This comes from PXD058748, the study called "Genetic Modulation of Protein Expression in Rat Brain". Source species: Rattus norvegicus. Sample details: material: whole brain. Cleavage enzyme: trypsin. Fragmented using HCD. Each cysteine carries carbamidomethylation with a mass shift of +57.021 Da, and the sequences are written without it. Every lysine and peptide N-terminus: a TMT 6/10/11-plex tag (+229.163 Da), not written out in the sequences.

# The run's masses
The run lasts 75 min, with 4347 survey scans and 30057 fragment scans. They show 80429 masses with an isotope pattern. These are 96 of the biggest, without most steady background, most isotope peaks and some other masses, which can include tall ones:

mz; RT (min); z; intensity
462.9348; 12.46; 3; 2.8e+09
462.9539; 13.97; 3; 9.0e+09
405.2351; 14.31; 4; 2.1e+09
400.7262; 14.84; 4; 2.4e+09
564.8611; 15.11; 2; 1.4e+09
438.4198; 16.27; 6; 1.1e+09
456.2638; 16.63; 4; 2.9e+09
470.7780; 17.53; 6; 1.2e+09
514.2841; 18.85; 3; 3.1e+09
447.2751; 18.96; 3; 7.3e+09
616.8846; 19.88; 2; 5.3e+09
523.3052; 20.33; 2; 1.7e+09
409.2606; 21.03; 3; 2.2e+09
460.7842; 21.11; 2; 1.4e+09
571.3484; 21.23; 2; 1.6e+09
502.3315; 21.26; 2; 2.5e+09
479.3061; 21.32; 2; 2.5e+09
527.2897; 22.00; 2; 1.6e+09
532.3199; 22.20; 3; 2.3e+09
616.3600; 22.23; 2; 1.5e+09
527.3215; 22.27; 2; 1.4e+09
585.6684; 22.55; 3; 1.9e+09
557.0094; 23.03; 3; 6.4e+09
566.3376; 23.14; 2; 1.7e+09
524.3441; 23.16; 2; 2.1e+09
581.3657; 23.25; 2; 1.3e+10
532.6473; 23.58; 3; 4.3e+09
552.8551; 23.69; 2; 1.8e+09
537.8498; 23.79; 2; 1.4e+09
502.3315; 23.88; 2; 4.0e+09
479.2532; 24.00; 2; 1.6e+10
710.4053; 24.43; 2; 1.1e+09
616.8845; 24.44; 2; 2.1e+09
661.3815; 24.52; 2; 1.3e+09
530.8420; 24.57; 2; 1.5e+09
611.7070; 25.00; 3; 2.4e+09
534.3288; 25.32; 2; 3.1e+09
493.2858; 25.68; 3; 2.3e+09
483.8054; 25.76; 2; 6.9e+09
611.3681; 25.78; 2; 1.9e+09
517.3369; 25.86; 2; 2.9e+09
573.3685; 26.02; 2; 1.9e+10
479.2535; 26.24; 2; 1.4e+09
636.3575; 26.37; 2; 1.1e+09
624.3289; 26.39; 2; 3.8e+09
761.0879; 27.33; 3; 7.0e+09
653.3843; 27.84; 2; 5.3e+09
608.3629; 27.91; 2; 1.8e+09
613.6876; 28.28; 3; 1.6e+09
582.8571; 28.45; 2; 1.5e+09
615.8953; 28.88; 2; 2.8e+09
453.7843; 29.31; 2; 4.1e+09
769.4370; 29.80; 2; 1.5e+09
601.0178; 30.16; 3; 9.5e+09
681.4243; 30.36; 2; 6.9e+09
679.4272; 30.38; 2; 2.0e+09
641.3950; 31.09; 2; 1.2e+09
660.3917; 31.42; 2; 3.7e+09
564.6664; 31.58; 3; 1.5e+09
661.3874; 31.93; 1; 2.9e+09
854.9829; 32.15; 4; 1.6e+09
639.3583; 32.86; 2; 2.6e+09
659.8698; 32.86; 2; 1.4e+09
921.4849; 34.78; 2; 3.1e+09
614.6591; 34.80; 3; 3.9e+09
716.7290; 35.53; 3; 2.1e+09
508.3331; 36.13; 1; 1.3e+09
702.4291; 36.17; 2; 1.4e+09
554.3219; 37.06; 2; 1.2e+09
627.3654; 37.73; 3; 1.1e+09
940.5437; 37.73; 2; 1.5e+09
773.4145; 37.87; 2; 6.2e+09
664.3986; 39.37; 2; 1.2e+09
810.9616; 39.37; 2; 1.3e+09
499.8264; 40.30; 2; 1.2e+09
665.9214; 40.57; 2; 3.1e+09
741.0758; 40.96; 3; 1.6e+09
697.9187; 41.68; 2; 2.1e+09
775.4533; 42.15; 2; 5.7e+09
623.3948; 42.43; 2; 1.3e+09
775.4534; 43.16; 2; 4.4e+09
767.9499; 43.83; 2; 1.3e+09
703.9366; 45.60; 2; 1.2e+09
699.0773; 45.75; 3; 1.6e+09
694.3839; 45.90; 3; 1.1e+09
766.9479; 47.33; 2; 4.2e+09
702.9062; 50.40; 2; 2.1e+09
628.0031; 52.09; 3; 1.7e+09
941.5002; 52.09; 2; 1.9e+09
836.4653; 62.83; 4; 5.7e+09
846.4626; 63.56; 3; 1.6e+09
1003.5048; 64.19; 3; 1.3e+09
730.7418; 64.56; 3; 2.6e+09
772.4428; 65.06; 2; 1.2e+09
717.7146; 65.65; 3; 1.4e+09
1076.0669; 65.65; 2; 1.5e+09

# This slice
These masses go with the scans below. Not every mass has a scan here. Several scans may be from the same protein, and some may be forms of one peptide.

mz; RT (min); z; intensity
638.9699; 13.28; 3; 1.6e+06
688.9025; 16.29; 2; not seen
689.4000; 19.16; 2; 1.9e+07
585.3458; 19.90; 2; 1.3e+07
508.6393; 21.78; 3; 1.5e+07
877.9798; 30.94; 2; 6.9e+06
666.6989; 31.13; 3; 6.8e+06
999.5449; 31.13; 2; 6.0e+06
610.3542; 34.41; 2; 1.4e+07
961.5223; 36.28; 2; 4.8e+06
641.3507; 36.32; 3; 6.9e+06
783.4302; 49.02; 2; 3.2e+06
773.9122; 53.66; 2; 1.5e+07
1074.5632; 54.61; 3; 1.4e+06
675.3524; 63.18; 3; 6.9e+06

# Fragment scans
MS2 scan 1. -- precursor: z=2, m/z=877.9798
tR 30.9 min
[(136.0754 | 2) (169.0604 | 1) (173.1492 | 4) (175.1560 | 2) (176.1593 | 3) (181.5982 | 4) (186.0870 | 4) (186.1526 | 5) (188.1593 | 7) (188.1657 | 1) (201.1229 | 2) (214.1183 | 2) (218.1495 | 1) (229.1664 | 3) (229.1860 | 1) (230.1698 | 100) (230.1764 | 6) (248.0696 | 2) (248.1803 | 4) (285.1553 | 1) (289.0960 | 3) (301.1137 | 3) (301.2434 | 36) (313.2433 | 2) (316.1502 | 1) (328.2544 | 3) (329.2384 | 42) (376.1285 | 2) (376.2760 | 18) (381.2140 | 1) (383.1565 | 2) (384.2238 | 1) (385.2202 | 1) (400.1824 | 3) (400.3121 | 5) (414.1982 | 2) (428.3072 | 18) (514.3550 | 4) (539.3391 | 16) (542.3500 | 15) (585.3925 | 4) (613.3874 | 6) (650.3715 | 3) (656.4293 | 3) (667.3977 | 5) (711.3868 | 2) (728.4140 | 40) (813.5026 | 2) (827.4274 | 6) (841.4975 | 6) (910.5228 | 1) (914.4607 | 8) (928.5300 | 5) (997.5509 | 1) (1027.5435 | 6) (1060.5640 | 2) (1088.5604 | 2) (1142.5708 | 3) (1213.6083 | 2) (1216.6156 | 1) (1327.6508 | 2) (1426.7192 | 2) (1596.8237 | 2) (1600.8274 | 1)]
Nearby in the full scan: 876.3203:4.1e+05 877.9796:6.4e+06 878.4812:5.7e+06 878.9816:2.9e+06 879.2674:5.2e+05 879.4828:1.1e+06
Best candidate: VVNADISCQYK (very high, 99%)
Protein: Peptidylglycine alpha-amidating monooxygenase (Pam, P14925)
Annotation:
136.0754: Imm-Y
186.0870: internal NA
201.1229: internal IS
214.1183: internal VN
230.1698: whole tag
248.0696: internal SC
285.1553: internal VNA
289.0960: internal CQ
301.1137: internal NAD
301.2434: a1
316.1502: internal DIS
329.2384: b1
376.1285: internal SCQ
376.2760: y1
400.1824: internal VNAD
400.3121: a2
414.1982: internal NADI
428.3072: b2
514.3550: a3
539.3391: y2
542.3500: b3
585.3925: a4
613.3874: b4
650.3715: y3-NH3
667.3977: y3
711.3868: b5-NH3
728.4140: b5
813.5026: a6
827.4274: y4
841.4975: b6
910.5228: b7-H2O
914.4607: y5
928.5300: b7
1027.5435: y6
1060.5640: a8
1088.5604: b8
1142.5708: y7
1213.6083: y8
1216.6156: b9
1327.6508: y9
1426.7192: y10

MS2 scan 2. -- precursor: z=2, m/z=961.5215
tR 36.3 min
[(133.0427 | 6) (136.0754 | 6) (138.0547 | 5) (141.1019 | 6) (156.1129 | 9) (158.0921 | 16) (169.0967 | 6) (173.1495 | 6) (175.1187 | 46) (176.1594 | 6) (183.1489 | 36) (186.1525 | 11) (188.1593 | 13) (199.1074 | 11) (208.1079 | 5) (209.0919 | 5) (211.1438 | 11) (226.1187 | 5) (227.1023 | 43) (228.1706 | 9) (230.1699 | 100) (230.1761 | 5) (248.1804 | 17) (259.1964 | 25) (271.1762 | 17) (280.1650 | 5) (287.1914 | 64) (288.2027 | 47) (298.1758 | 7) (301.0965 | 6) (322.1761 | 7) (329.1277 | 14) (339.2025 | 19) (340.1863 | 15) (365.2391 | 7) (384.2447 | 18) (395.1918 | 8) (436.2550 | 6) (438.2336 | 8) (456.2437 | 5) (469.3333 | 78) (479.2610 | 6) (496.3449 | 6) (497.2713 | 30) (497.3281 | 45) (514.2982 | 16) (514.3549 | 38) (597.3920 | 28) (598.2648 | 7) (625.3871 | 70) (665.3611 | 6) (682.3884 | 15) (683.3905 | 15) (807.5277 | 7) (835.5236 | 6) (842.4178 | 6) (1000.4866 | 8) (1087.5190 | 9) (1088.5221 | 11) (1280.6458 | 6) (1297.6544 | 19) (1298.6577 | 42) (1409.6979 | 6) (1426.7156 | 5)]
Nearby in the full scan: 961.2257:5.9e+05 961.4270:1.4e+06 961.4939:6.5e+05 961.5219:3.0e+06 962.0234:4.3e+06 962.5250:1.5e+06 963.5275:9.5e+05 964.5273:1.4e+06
Best candidate: GPLQPLSGTCPAPEIR (very high, 99%)
Protein: Plexin-D1 (Plxnd1, D4AA77)
Annotation:
133.0427: Imm-C(cam)
141.1019: internal PA-CO
158.0921: y1-NH3
169.0967: internal PA
175.1187: y1
183.1489: internal PL-CO
199.1074: internal PE-CO
209.0919: internal PE-H2O
211.1438: internal PL
226.1187: internal QP
227.1023: internal PE
230.1699: whole tag
259.1964: a1
271.1762: y2-NH3
280.1650: internal PLS-H2O
287.1914: b1
288.2027: y2
298.1758: internal PLS
322.1761: internal PEI-H2O
329.1277: internal CPA
339.2025: internal PLQ
340.1863: internal PEI
384.2447: b2
395.1918: internal PAPE
436.2550: internal PLQP
456.2437: internal PLSGT
469.3333: a3
497.2713: y4-NH3
497.3281: b3
514.2982: y4
597.3920: a4
625.3871: b4
665.3611: y6-NH3
682.3884: y6
807.5277: a6
835.5236: b6
842.4178: y7
1000.4866: y9
1087.5190: y10
1088.5221: y10 isotope
1297.6544: y12

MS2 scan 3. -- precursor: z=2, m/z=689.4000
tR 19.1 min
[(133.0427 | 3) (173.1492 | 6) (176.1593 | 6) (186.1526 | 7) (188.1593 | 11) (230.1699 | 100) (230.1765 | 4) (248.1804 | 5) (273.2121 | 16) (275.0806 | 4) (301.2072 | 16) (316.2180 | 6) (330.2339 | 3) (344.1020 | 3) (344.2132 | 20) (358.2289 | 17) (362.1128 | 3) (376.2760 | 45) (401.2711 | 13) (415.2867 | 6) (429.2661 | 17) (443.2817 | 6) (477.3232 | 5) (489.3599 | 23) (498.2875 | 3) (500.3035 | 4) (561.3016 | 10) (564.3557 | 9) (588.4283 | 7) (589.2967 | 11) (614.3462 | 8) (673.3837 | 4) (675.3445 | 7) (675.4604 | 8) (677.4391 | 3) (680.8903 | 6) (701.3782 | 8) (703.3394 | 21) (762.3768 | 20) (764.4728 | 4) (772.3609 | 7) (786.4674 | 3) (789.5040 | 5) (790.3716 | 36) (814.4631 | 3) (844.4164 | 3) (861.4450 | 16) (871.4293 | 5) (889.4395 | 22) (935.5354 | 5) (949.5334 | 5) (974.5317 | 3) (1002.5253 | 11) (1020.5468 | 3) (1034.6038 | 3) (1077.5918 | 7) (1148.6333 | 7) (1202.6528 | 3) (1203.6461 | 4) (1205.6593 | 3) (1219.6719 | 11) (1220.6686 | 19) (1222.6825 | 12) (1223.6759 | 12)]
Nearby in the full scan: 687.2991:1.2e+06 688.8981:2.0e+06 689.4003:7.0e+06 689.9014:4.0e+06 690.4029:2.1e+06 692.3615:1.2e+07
Best candidate: AGACNSVIK (very high, 99%)
Protein: Sarcoplasmic/endoplasmic reticulum calcium ATPase 3 (Atp2a3, P18596)
Annotation:
133.0427: Imm-C(cam)
230.1699: whole tag
273.2121: a1
275.0806: internal CN
301.2072: b1
330.2339: a2
344.1020: internal CNS-H2O
358.2289: b2
362.1128: internal CNS
376.2760: y1
401.2711: a3
429.2661: b3
489.3599: y2
561.3016: a4
588.4283: y3
589.2967: b4
675.3445: a5
675.4604: y4
680.8903: parent-NH3++
703.3394: b5
762.3768: a6
772.3609: b6-H2O
789.5040: y5
790.3716: b6
861.4450: a7
871.4293: b7-H2O
889.4395: b7
949.5334: y6
974.5317: a8
1002.5253: b8
1077.5918: y8

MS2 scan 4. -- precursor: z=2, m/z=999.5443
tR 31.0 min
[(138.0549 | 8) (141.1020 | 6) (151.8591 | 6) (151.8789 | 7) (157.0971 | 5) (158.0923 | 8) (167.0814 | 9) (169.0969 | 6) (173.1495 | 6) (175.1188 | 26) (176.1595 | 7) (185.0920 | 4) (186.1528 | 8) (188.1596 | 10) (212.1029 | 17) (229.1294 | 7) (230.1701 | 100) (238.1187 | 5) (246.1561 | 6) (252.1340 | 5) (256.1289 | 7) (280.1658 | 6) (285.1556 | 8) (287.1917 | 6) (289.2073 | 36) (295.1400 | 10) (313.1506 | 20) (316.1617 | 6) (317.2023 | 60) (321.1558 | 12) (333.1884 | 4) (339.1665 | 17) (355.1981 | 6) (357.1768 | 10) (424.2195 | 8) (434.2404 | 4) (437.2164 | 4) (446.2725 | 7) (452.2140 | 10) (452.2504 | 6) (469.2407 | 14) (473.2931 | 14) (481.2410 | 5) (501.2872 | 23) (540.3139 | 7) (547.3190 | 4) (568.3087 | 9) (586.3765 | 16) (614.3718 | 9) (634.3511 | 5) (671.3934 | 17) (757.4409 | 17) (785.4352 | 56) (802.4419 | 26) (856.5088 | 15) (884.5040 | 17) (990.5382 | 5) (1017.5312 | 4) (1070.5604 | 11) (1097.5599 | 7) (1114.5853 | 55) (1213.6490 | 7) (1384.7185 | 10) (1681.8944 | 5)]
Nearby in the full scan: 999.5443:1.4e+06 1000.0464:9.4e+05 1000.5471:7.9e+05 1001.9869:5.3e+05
Best candidate: SPSLGNVPNTPASTISAR (very high, 99%)
Protein: Centrosomal protein 170B (Cep170b, D4A1G8)
Annotation:
141.1020: internal PA-CO
157.0971: internal PS-CO
158.0923: y1-NH3
167.0814: internal PS-H2O
169.0969: internal PA
175.1188: y1
185.0920: internal PS
212.1029: internal PN
229.1294: y2-NH3
230.1701: whole tag
238.1187: internal PAS-H2O
246.1561: y2
256.1289: internal PAS
285.1556: internal LGN
289.2073: a1
295.1400: internal PNT-H2O
313.1506: internal PNT
316.1617: y3-NH3
317.2023: b1
333.1884: y3
355.1981: internal PSLG
357.1768: internal TPAS
446.2725: y4
452.2504: y9++
469.2407: internal PSLGN
473.2931: a3
481.2410: internal PNTPA
501.2872: b3
547.3190: y5
568.3087: internal PSLGNV
586.3765: a4
614.3718: b4
634.3511: y6
671.3934: b5
757.4409: a6
785.4352: b6
802.4419: y8
856.5088: a7
884.5040: b7
990.5382: parent-H2O++
1017.5312: y10
1097.5599: y11-NH3
1114.5853: y11
1213.6490: y12
1384.7185: y14
1681.8944: y17

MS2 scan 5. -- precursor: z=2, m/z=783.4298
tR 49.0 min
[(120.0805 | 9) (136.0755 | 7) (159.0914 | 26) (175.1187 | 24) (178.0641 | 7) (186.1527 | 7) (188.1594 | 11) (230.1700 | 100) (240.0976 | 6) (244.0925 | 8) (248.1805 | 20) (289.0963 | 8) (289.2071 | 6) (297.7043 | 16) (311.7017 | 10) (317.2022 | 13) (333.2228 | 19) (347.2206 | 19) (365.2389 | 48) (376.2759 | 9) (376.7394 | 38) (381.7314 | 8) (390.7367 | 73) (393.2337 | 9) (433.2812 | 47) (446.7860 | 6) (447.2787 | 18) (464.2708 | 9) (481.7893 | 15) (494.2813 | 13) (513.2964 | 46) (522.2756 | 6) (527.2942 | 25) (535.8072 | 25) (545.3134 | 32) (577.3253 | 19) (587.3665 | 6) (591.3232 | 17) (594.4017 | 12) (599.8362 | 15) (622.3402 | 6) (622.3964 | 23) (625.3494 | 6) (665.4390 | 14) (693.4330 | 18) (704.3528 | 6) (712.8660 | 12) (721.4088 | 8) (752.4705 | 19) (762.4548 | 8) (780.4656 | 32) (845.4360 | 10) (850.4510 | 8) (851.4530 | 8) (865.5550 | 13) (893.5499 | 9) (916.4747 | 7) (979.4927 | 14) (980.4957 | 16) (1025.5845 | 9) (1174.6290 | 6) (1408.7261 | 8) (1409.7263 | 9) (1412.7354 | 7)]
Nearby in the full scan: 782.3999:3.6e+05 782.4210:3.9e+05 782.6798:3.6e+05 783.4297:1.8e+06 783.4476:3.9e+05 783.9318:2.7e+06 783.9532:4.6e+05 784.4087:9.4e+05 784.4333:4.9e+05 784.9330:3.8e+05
Best candidate: YTLNEEWLLR (very high, 99%)
Protein: Plexin-D1 (Plxnd1, D4AA77)
Annotation:
136.0755: Imm-Y
159.0914: Imm-W
175.1187: y1
230.1700: whole tag
365.2389: a1
393.2337: b1
494.2813: b2
587.3665: y4
721.4088: b4
850.4510: b5
851.4530: b5 isotope
979.4927: b6
980.4957: b6 isotope

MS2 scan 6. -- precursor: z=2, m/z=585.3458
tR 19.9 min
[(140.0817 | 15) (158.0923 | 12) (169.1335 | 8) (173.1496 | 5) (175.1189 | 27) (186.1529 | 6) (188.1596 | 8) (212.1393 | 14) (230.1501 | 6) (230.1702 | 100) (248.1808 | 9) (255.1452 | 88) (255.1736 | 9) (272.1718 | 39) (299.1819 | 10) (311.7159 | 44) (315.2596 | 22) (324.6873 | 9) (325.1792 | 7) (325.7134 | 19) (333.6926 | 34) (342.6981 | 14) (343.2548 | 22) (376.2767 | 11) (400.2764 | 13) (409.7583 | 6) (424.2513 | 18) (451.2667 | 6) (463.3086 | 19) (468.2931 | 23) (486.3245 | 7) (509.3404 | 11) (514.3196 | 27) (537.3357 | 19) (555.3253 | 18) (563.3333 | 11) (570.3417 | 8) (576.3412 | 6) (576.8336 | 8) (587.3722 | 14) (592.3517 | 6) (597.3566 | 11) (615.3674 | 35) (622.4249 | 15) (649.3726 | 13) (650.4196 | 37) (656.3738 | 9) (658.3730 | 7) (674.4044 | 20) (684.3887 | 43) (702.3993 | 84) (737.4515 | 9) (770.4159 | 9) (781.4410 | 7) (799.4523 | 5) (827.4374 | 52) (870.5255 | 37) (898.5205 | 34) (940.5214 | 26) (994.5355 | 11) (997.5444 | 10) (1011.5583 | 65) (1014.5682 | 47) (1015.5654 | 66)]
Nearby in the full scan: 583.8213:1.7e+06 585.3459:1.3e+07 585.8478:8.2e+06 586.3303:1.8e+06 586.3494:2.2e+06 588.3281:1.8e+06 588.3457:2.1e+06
Best candidate: LGNTSPVPR (very high, 99%)
Protein: Centrosomal protein 170B (Cep170b, D4A1G8)
Annotation:
158.0923: y1-NH3
175.1189: y1
230.1702: whole tag
255.1452: y2-NH3
272.1718: y2
315.2596: a1
343.2548: b1
400.2764: b2
451.2667: y4-NH3
468.2931: y4
486.3245: a3
514.3196: b3
555.3253: y5
576.3412: parent-H2O++
576.8336: parent-NH3++
587.3722: a4
597.3566: b4-H2O
615.3674: b4
656.3738: y6
674.4044: a5
684.3887: b5-H2O
702.3993: b5
770.4159: y7
781.4410: b6-H2O
799.4523: b6
827.4374: y8
870.5255: a7
898.5205: b7

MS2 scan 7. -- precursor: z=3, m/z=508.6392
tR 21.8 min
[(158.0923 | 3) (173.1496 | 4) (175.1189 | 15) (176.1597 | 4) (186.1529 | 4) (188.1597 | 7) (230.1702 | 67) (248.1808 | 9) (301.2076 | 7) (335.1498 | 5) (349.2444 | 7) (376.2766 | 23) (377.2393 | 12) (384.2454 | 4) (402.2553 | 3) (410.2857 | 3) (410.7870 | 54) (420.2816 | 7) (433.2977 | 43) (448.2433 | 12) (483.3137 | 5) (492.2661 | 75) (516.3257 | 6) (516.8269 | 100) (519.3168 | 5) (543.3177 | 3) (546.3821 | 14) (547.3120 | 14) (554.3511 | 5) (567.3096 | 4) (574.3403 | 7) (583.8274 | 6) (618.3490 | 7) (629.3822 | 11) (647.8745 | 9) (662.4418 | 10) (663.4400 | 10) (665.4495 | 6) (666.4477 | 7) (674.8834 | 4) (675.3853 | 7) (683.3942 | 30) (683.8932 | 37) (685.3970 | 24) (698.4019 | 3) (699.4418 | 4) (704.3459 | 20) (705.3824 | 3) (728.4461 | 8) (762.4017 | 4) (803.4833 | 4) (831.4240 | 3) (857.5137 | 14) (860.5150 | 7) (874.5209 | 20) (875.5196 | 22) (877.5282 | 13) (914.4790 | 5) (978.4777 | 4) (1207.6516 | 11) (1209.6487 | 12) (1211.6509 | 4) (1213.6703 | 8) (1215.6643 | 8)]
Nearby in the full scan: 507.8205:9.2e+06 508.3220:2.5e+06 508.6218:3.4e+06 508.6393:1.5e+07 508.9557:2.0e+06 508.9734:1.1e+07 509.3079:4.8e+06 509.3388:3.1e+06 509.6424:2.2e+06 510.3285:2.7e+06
Best candidate: FDPDSKK (high, 95%)
Protein: Endoplasmic reticulum junction formation protein lunapark (Lnpk, A6HMC2)
Annotation:
230.1702: whole tag
349.2444: a1
376.2766: y1
377.2393: b1
410.7870: y3++
492.2661: b2
516.8269: y5++
574.3403: y6++
704.3459: b4

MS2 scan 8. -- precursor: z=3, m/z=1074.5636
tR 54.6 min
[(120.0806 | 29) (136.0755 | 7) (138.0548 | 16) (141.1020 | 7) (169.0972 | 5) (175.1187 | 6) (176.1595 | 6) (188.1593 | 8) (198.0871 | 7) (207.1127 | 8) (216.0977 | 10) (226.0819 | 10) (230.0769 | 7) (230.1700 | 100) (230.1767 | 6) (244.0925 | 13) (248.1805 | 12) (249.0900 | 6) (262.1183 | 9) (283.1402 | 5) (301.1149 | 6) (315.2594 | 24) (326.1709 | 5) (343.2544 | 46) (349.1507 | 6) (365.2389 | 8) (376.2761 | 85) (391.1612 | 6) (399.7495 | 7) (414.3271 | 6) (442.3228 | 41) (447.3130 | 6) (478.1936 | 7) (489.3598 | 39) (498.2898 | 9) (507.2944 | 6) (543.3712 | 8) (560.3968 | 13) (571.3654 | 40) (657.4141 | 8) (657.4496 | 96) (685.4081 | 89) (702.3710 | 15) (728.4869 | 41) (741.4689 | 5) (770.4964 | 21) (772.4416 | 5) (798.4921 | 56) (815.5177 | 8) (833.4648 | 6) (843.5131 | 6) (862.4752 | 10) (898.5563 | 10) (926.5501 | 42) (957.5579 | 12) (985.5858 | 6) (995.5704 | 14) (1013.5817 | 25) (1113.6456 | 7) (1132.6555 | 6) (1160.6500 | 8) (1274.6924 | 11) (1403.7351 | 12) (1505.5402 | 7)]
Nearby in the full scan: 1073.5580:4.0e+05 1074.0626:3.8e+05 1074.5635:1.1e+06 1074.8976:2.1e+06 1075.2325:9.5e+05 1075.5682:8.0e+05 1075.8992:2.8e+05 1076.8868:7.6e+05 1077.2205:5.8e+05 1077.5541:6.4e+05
Best candidate: IVENLQSFNEITAM[+15.9949]TGDGVNDAPALK (very high, 99%)
Protein: Sarcoplasmic/endoplasmic reticulum calcium ATPase 3 (Atp2a3, P18596)
Annotation:
120.0806: Imm-F
141.1020: internal AP-CO
169.0972: internal AP
198.0871: internal QS-H2O
216.0977: internal QS
226.0819: internal EN-H2O
230.0769: internal ND
230.1700: whole tag
244.0925: internal EN
249.0900: internal M[+15.9949]T
262.1183: internal FN
301.1149: internal NDA
315.2594: a1
343.2544: b1
349.1507: internal SFN
376.2761: y1
391.1612: internal FNE
414.3271: a2
442.3228: b2
478.1936: internal SFNE
489.3598: y2
543.3712: a3
560.3968: y3
571.3654: b3
657.4141: a4
657.4496: y4
685.4081: b4
728.4869: y5
770.4964: a5
798.4921: b5
843.5131: y6
898.5563: a6
926.5501: b6
957.5579: y7
985.5858: a7
995.5704: b7-H2O
1013.5817: b7
1113.6456: y9
1132.6555: a8
1160.6500: b8
1274.6924: b9
1403.7351: b10

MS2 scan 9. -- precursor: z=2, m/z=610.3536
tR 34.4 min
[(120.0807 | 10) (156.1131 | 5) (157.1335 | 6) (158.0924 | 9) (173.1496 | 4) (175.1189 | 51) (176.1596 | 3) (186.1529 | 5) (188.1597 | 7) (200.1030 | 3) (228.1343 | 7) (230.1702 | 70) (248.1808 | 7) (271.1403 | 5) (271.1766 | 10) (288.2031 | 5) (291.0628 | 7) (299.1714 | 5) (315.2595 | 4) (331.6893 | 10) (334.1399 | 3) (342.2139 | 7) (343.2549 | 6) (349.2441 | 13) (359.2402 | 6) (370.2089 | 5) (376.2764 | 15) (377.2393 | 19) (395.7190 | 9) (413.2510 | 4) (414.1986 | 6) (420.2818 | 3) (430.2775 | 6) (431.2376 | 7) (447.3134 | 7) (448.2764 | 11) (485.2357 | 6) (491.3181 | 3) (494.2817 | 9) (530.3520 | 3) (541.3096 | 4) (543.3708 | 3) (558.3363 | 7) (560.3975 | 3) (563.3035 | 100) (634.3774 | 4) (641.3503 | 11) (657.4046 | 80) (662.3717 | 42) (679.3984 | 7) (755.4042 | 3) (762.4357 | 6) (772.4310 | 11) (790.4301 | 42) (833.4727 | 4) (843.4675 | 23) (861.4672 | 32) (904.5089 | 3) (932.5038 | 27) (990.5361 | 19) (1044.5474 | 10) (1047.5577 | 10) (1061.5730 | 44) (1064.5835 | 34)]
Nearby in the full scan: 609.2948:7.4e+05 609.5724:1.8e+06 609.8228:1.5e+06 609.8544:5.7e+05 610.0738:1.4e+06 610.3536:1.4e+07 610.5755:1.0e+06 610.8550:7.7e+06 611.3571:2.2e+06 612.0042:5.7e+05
Best candidate: FADVQAAIR (very high, 99%)
Protein: Plexin-D1 (Plxnd1, D4AA77)
Annotation:
120.0807: Imm-F
158.0924: y1-NH3
175.1189: y1
200.1030: internal QA
228.1343: internal VQ
230.1702: whole tag
271.1403: internal QAA
271.1766: y2-NH3
288.2031: y2
299.1714: internal VQA
342.2139: y3-NH3
349.2441: a1
359.2402: y3
370.2089: internal VQAA
377.2393: b1
413.2510: y4-NH3
414.1986: internal ADVQ
420.2818: a2
430.2775: y4
448.2764: b2
541.3096: y5-NH3
558.3363: y5
563.3035: b3
634.3774: a4
657.4046: y6
662.3717: b4
755.4042: y7-NH3
762.4357: a5
772.4310: y7
790.4301: b5
833.4727: a6
843.4675: y8
861.4672: b6
904.5089: a7
932.5038: b7

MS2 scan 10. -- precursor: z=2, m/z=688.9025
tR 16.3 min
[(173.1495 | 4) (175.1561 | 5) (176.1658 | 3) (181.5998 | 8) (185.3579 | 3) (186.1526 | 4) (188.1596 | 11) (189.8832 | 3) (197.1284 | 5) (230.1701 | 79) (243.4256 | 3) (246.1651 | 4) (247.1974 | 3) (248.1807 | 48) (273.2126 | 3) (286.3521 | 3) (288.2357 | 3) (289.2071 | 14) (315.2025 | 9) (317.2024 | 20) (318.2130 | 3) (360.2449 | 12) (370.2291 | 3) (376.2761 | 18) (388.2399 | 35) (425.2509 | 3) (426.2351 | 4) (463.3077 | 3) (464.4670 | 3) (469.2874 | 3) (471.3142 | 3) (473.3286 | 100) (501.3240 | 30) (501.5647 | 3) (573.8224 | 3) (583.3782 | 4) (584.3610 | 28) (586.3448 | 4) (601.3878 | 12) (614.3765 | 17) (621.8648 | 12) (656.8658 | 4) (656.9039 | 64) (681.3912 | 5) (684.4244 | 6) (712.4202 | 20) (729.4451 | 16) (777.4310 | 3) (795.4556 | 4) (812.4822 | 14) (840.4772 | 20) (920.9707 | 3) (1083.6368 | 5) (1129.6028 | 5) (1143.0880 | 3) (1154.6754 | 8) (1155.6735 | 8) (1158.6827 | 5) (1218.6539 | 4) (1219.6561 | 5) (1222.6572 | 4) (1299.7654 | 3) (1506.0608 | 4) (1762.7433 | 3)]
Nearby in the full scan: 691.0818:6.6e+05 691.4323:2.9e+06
Best candidate: SALM[+15.9949]QQPK (very high, 99%)
Protein: Peptidylglycine alpha-amidating monooxygenase (Pam, P14925)
Annotation:
230.1701: whole tag
289.2071: a1
317.2024: b1
360.2449: a2
370.2291: b2-H2O
376.2761: y1
388.2399: b2
473.3286: y2
501.3240: b3
583.3782: y3-H2O
584.3610: y3-NH3
601.3878: y3
656.9039: parent-CH4SO++
712.4202: y4-NH3
729.4451: y4
812.4822: y5-CH4SO
840.4772: b6-CH4SO

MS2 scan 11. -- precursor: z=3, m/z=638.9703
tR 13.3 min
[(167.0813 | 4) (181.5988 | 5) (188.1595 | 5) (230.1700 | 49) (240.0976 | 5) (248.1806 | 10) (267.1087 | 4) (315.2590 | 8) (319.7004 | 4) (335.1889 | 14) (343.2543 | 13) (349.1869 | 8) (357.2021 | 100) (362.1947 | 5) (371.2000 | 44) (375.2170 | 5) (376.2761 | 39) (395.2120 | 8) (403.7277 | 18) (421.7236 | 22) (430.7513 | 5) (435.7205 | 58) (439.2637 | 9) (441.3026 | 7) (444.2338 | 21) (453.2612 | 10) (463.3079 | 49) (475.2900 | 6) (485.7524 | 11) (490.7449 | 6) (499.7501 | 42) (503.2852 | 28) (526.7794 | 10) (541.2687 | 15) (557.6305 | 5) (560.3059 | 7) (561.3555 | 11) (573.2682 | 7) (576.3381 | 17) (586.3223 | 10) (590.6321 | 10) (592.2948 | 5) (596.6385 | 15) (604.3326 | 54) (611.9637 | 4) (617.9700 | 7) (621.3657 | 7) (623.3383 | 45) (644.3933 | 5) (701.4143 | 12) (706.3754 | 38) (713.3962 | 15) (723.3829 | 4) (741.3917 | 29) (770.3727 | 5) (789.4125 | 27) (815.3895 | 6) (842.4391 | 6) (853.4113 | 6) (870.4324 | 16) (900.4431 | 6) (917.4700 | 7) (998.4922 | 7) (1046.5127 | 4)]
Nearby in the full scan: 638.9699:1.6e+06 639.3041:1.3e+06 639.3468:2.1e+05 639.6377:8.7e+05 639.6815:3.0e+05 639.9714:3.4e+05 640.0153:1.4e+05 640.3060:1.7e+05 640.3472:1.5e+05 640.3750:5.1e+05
Best candidate: LCTHEQM[+15.9949]M[+15.9949]CSK (very high, 99%)
Protein: Cochlin (Coch, A0ABK0LJ20)
Annotation:
230.1700: whole tag
267.1087: internal HE
315.2590: a1
343.2543: b1
362.1947: b4-H2O++
371.2000: b4++
376.2761: y1
435.7205: b5++
463.3079: y2
475.2900: a2
490.7449: b6-H2O++
499.7501: b6++
503.2852: b2
573.2682: b7++
576.3381: a3
586.3223: b3-H2O
604.3326: b3
623.3383: y3
706.3754: y4-CH4SO
713.3962: a4
723.3829: b4-H2O
741.3917: b4
770.3727: y4
842.4391: a5
853.4113: y5-CH4SO
870.4324: b5
998.4922: b6

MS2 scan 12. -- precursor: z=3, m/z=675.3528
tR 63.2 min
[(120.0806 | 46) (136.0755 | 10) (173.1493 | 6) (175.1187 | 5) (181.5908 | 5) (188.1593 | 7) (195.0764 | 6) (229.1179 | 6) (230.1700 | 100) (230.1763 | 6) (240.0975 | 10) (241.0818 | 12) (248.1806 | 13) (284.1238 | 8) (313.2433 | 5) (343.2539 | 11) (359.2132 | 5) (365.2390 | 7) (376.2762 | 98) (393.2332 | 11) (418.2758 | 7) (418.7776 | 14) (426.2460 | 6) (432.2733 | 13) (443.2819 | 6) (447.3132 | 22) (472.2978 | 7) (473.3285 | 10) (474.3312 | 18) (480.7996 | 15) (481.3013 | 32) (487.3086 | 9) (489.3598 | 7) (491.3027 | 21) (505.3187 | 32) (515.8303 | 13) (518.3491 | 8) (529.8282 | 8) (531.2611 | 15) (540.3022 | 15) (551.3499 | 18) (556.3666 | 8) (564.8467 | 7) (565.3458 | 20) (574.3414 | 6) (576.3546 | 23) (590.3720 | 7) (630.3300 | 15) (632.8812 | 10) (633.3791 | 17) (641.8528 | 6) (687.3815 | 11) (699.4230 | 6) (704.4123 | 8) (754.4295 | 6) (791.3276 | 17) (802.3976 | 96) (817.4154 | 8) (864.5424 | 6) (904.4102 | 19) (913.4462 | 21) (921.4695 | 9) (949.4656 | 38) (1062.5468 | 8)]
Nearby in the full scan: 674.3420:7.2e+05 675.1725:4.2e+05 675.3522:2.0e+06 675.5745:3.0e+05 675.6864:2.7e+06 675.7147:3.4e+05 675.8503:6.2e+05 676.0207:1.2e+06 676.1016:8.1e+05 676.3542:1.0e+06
Best candidate: YFFDFLEEQAEK (very high, 99%)
Protein: Plexin-D1 (Plxnd1, D4AA77)
Annotation:
120.0806: Imm-F
136.0755: Imm-Y
230.1700: whole tag
365.2390: a1
376.2762: y1
393.2332: b1
487.3086: y2-H2O
505.3187: y2
540.3022: b2
576.3546: y3
704.4123: y4
802.3976: b4
921.4695: a5
949.4656: b5
1062.5468: b6

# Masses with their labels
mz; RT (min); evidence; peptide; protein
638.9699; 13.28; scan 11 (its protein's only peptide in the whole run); LCTHEQM[+15.9949]M[+15.9949]CSK; Coch (rests on one peptide)
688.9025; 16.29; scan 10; SALM[+15.9949]QQPK; Pam
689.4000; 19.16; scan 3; AGACNSVIK; Atp2a3
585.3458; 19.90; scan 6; LGNTSPVPR; Cep170b
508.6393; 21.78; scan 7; FDPDSKK; Lnpk
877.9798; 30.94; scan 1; VVNADISCQYK; Pam
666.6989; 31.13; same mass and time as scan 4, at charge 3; SPSLGNVPNTPASTISAR; Cep170b
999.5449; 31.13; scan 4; SPSLGNVPNTPASTISAR; Cep170b
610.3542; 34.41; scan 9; FADVQAAIR; Plxnd1
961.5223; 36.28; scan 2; GPLQPLSGTCPAPEIR; Plxnd1
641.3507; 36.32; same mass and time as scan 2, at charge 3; GPLQPLSGTCPAPEIR; Plxnd1
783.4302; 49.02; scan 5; YTLNEEWLLR; Plxnd1
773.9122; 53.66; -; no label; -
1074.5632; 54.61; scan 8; IVENLQSFNEITAM[+15.9949]TGDGVNDAPALK; Atp2a3
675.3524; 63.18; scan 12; YFFDFLEEQAEK; Plxnd1

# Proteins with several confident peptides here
- Scans 1 and 10: 2 peptides of Peptidylglycine alpha-amidating monooxygenase (Pam, P14925). These scans cover residues 220-230 and 376-383 of its 976 residues.
- Scans 2, 5, 9 and 12: 4 peptides of Plexin-D1 (Plxnd1, D4AA77). These scans cover residues 466-474, 952-967, 1610-1619 and 1810-1821 of its 1996 residues.
- Scans 3 and 8: 2 peptides of Sarcoplasmic/endoplasmic reticulum calcium ATPase 3 (Atp2a3, P18596). These scans cover residues 468-476 and 687-712 of its 999 residues.
- Scans 4 and 6: 2 peptides of Centrosomal protein 170B (Cep170b, D4A1G8). These scans cover residues 474-482 and 1347-1364 of its 1575 residues.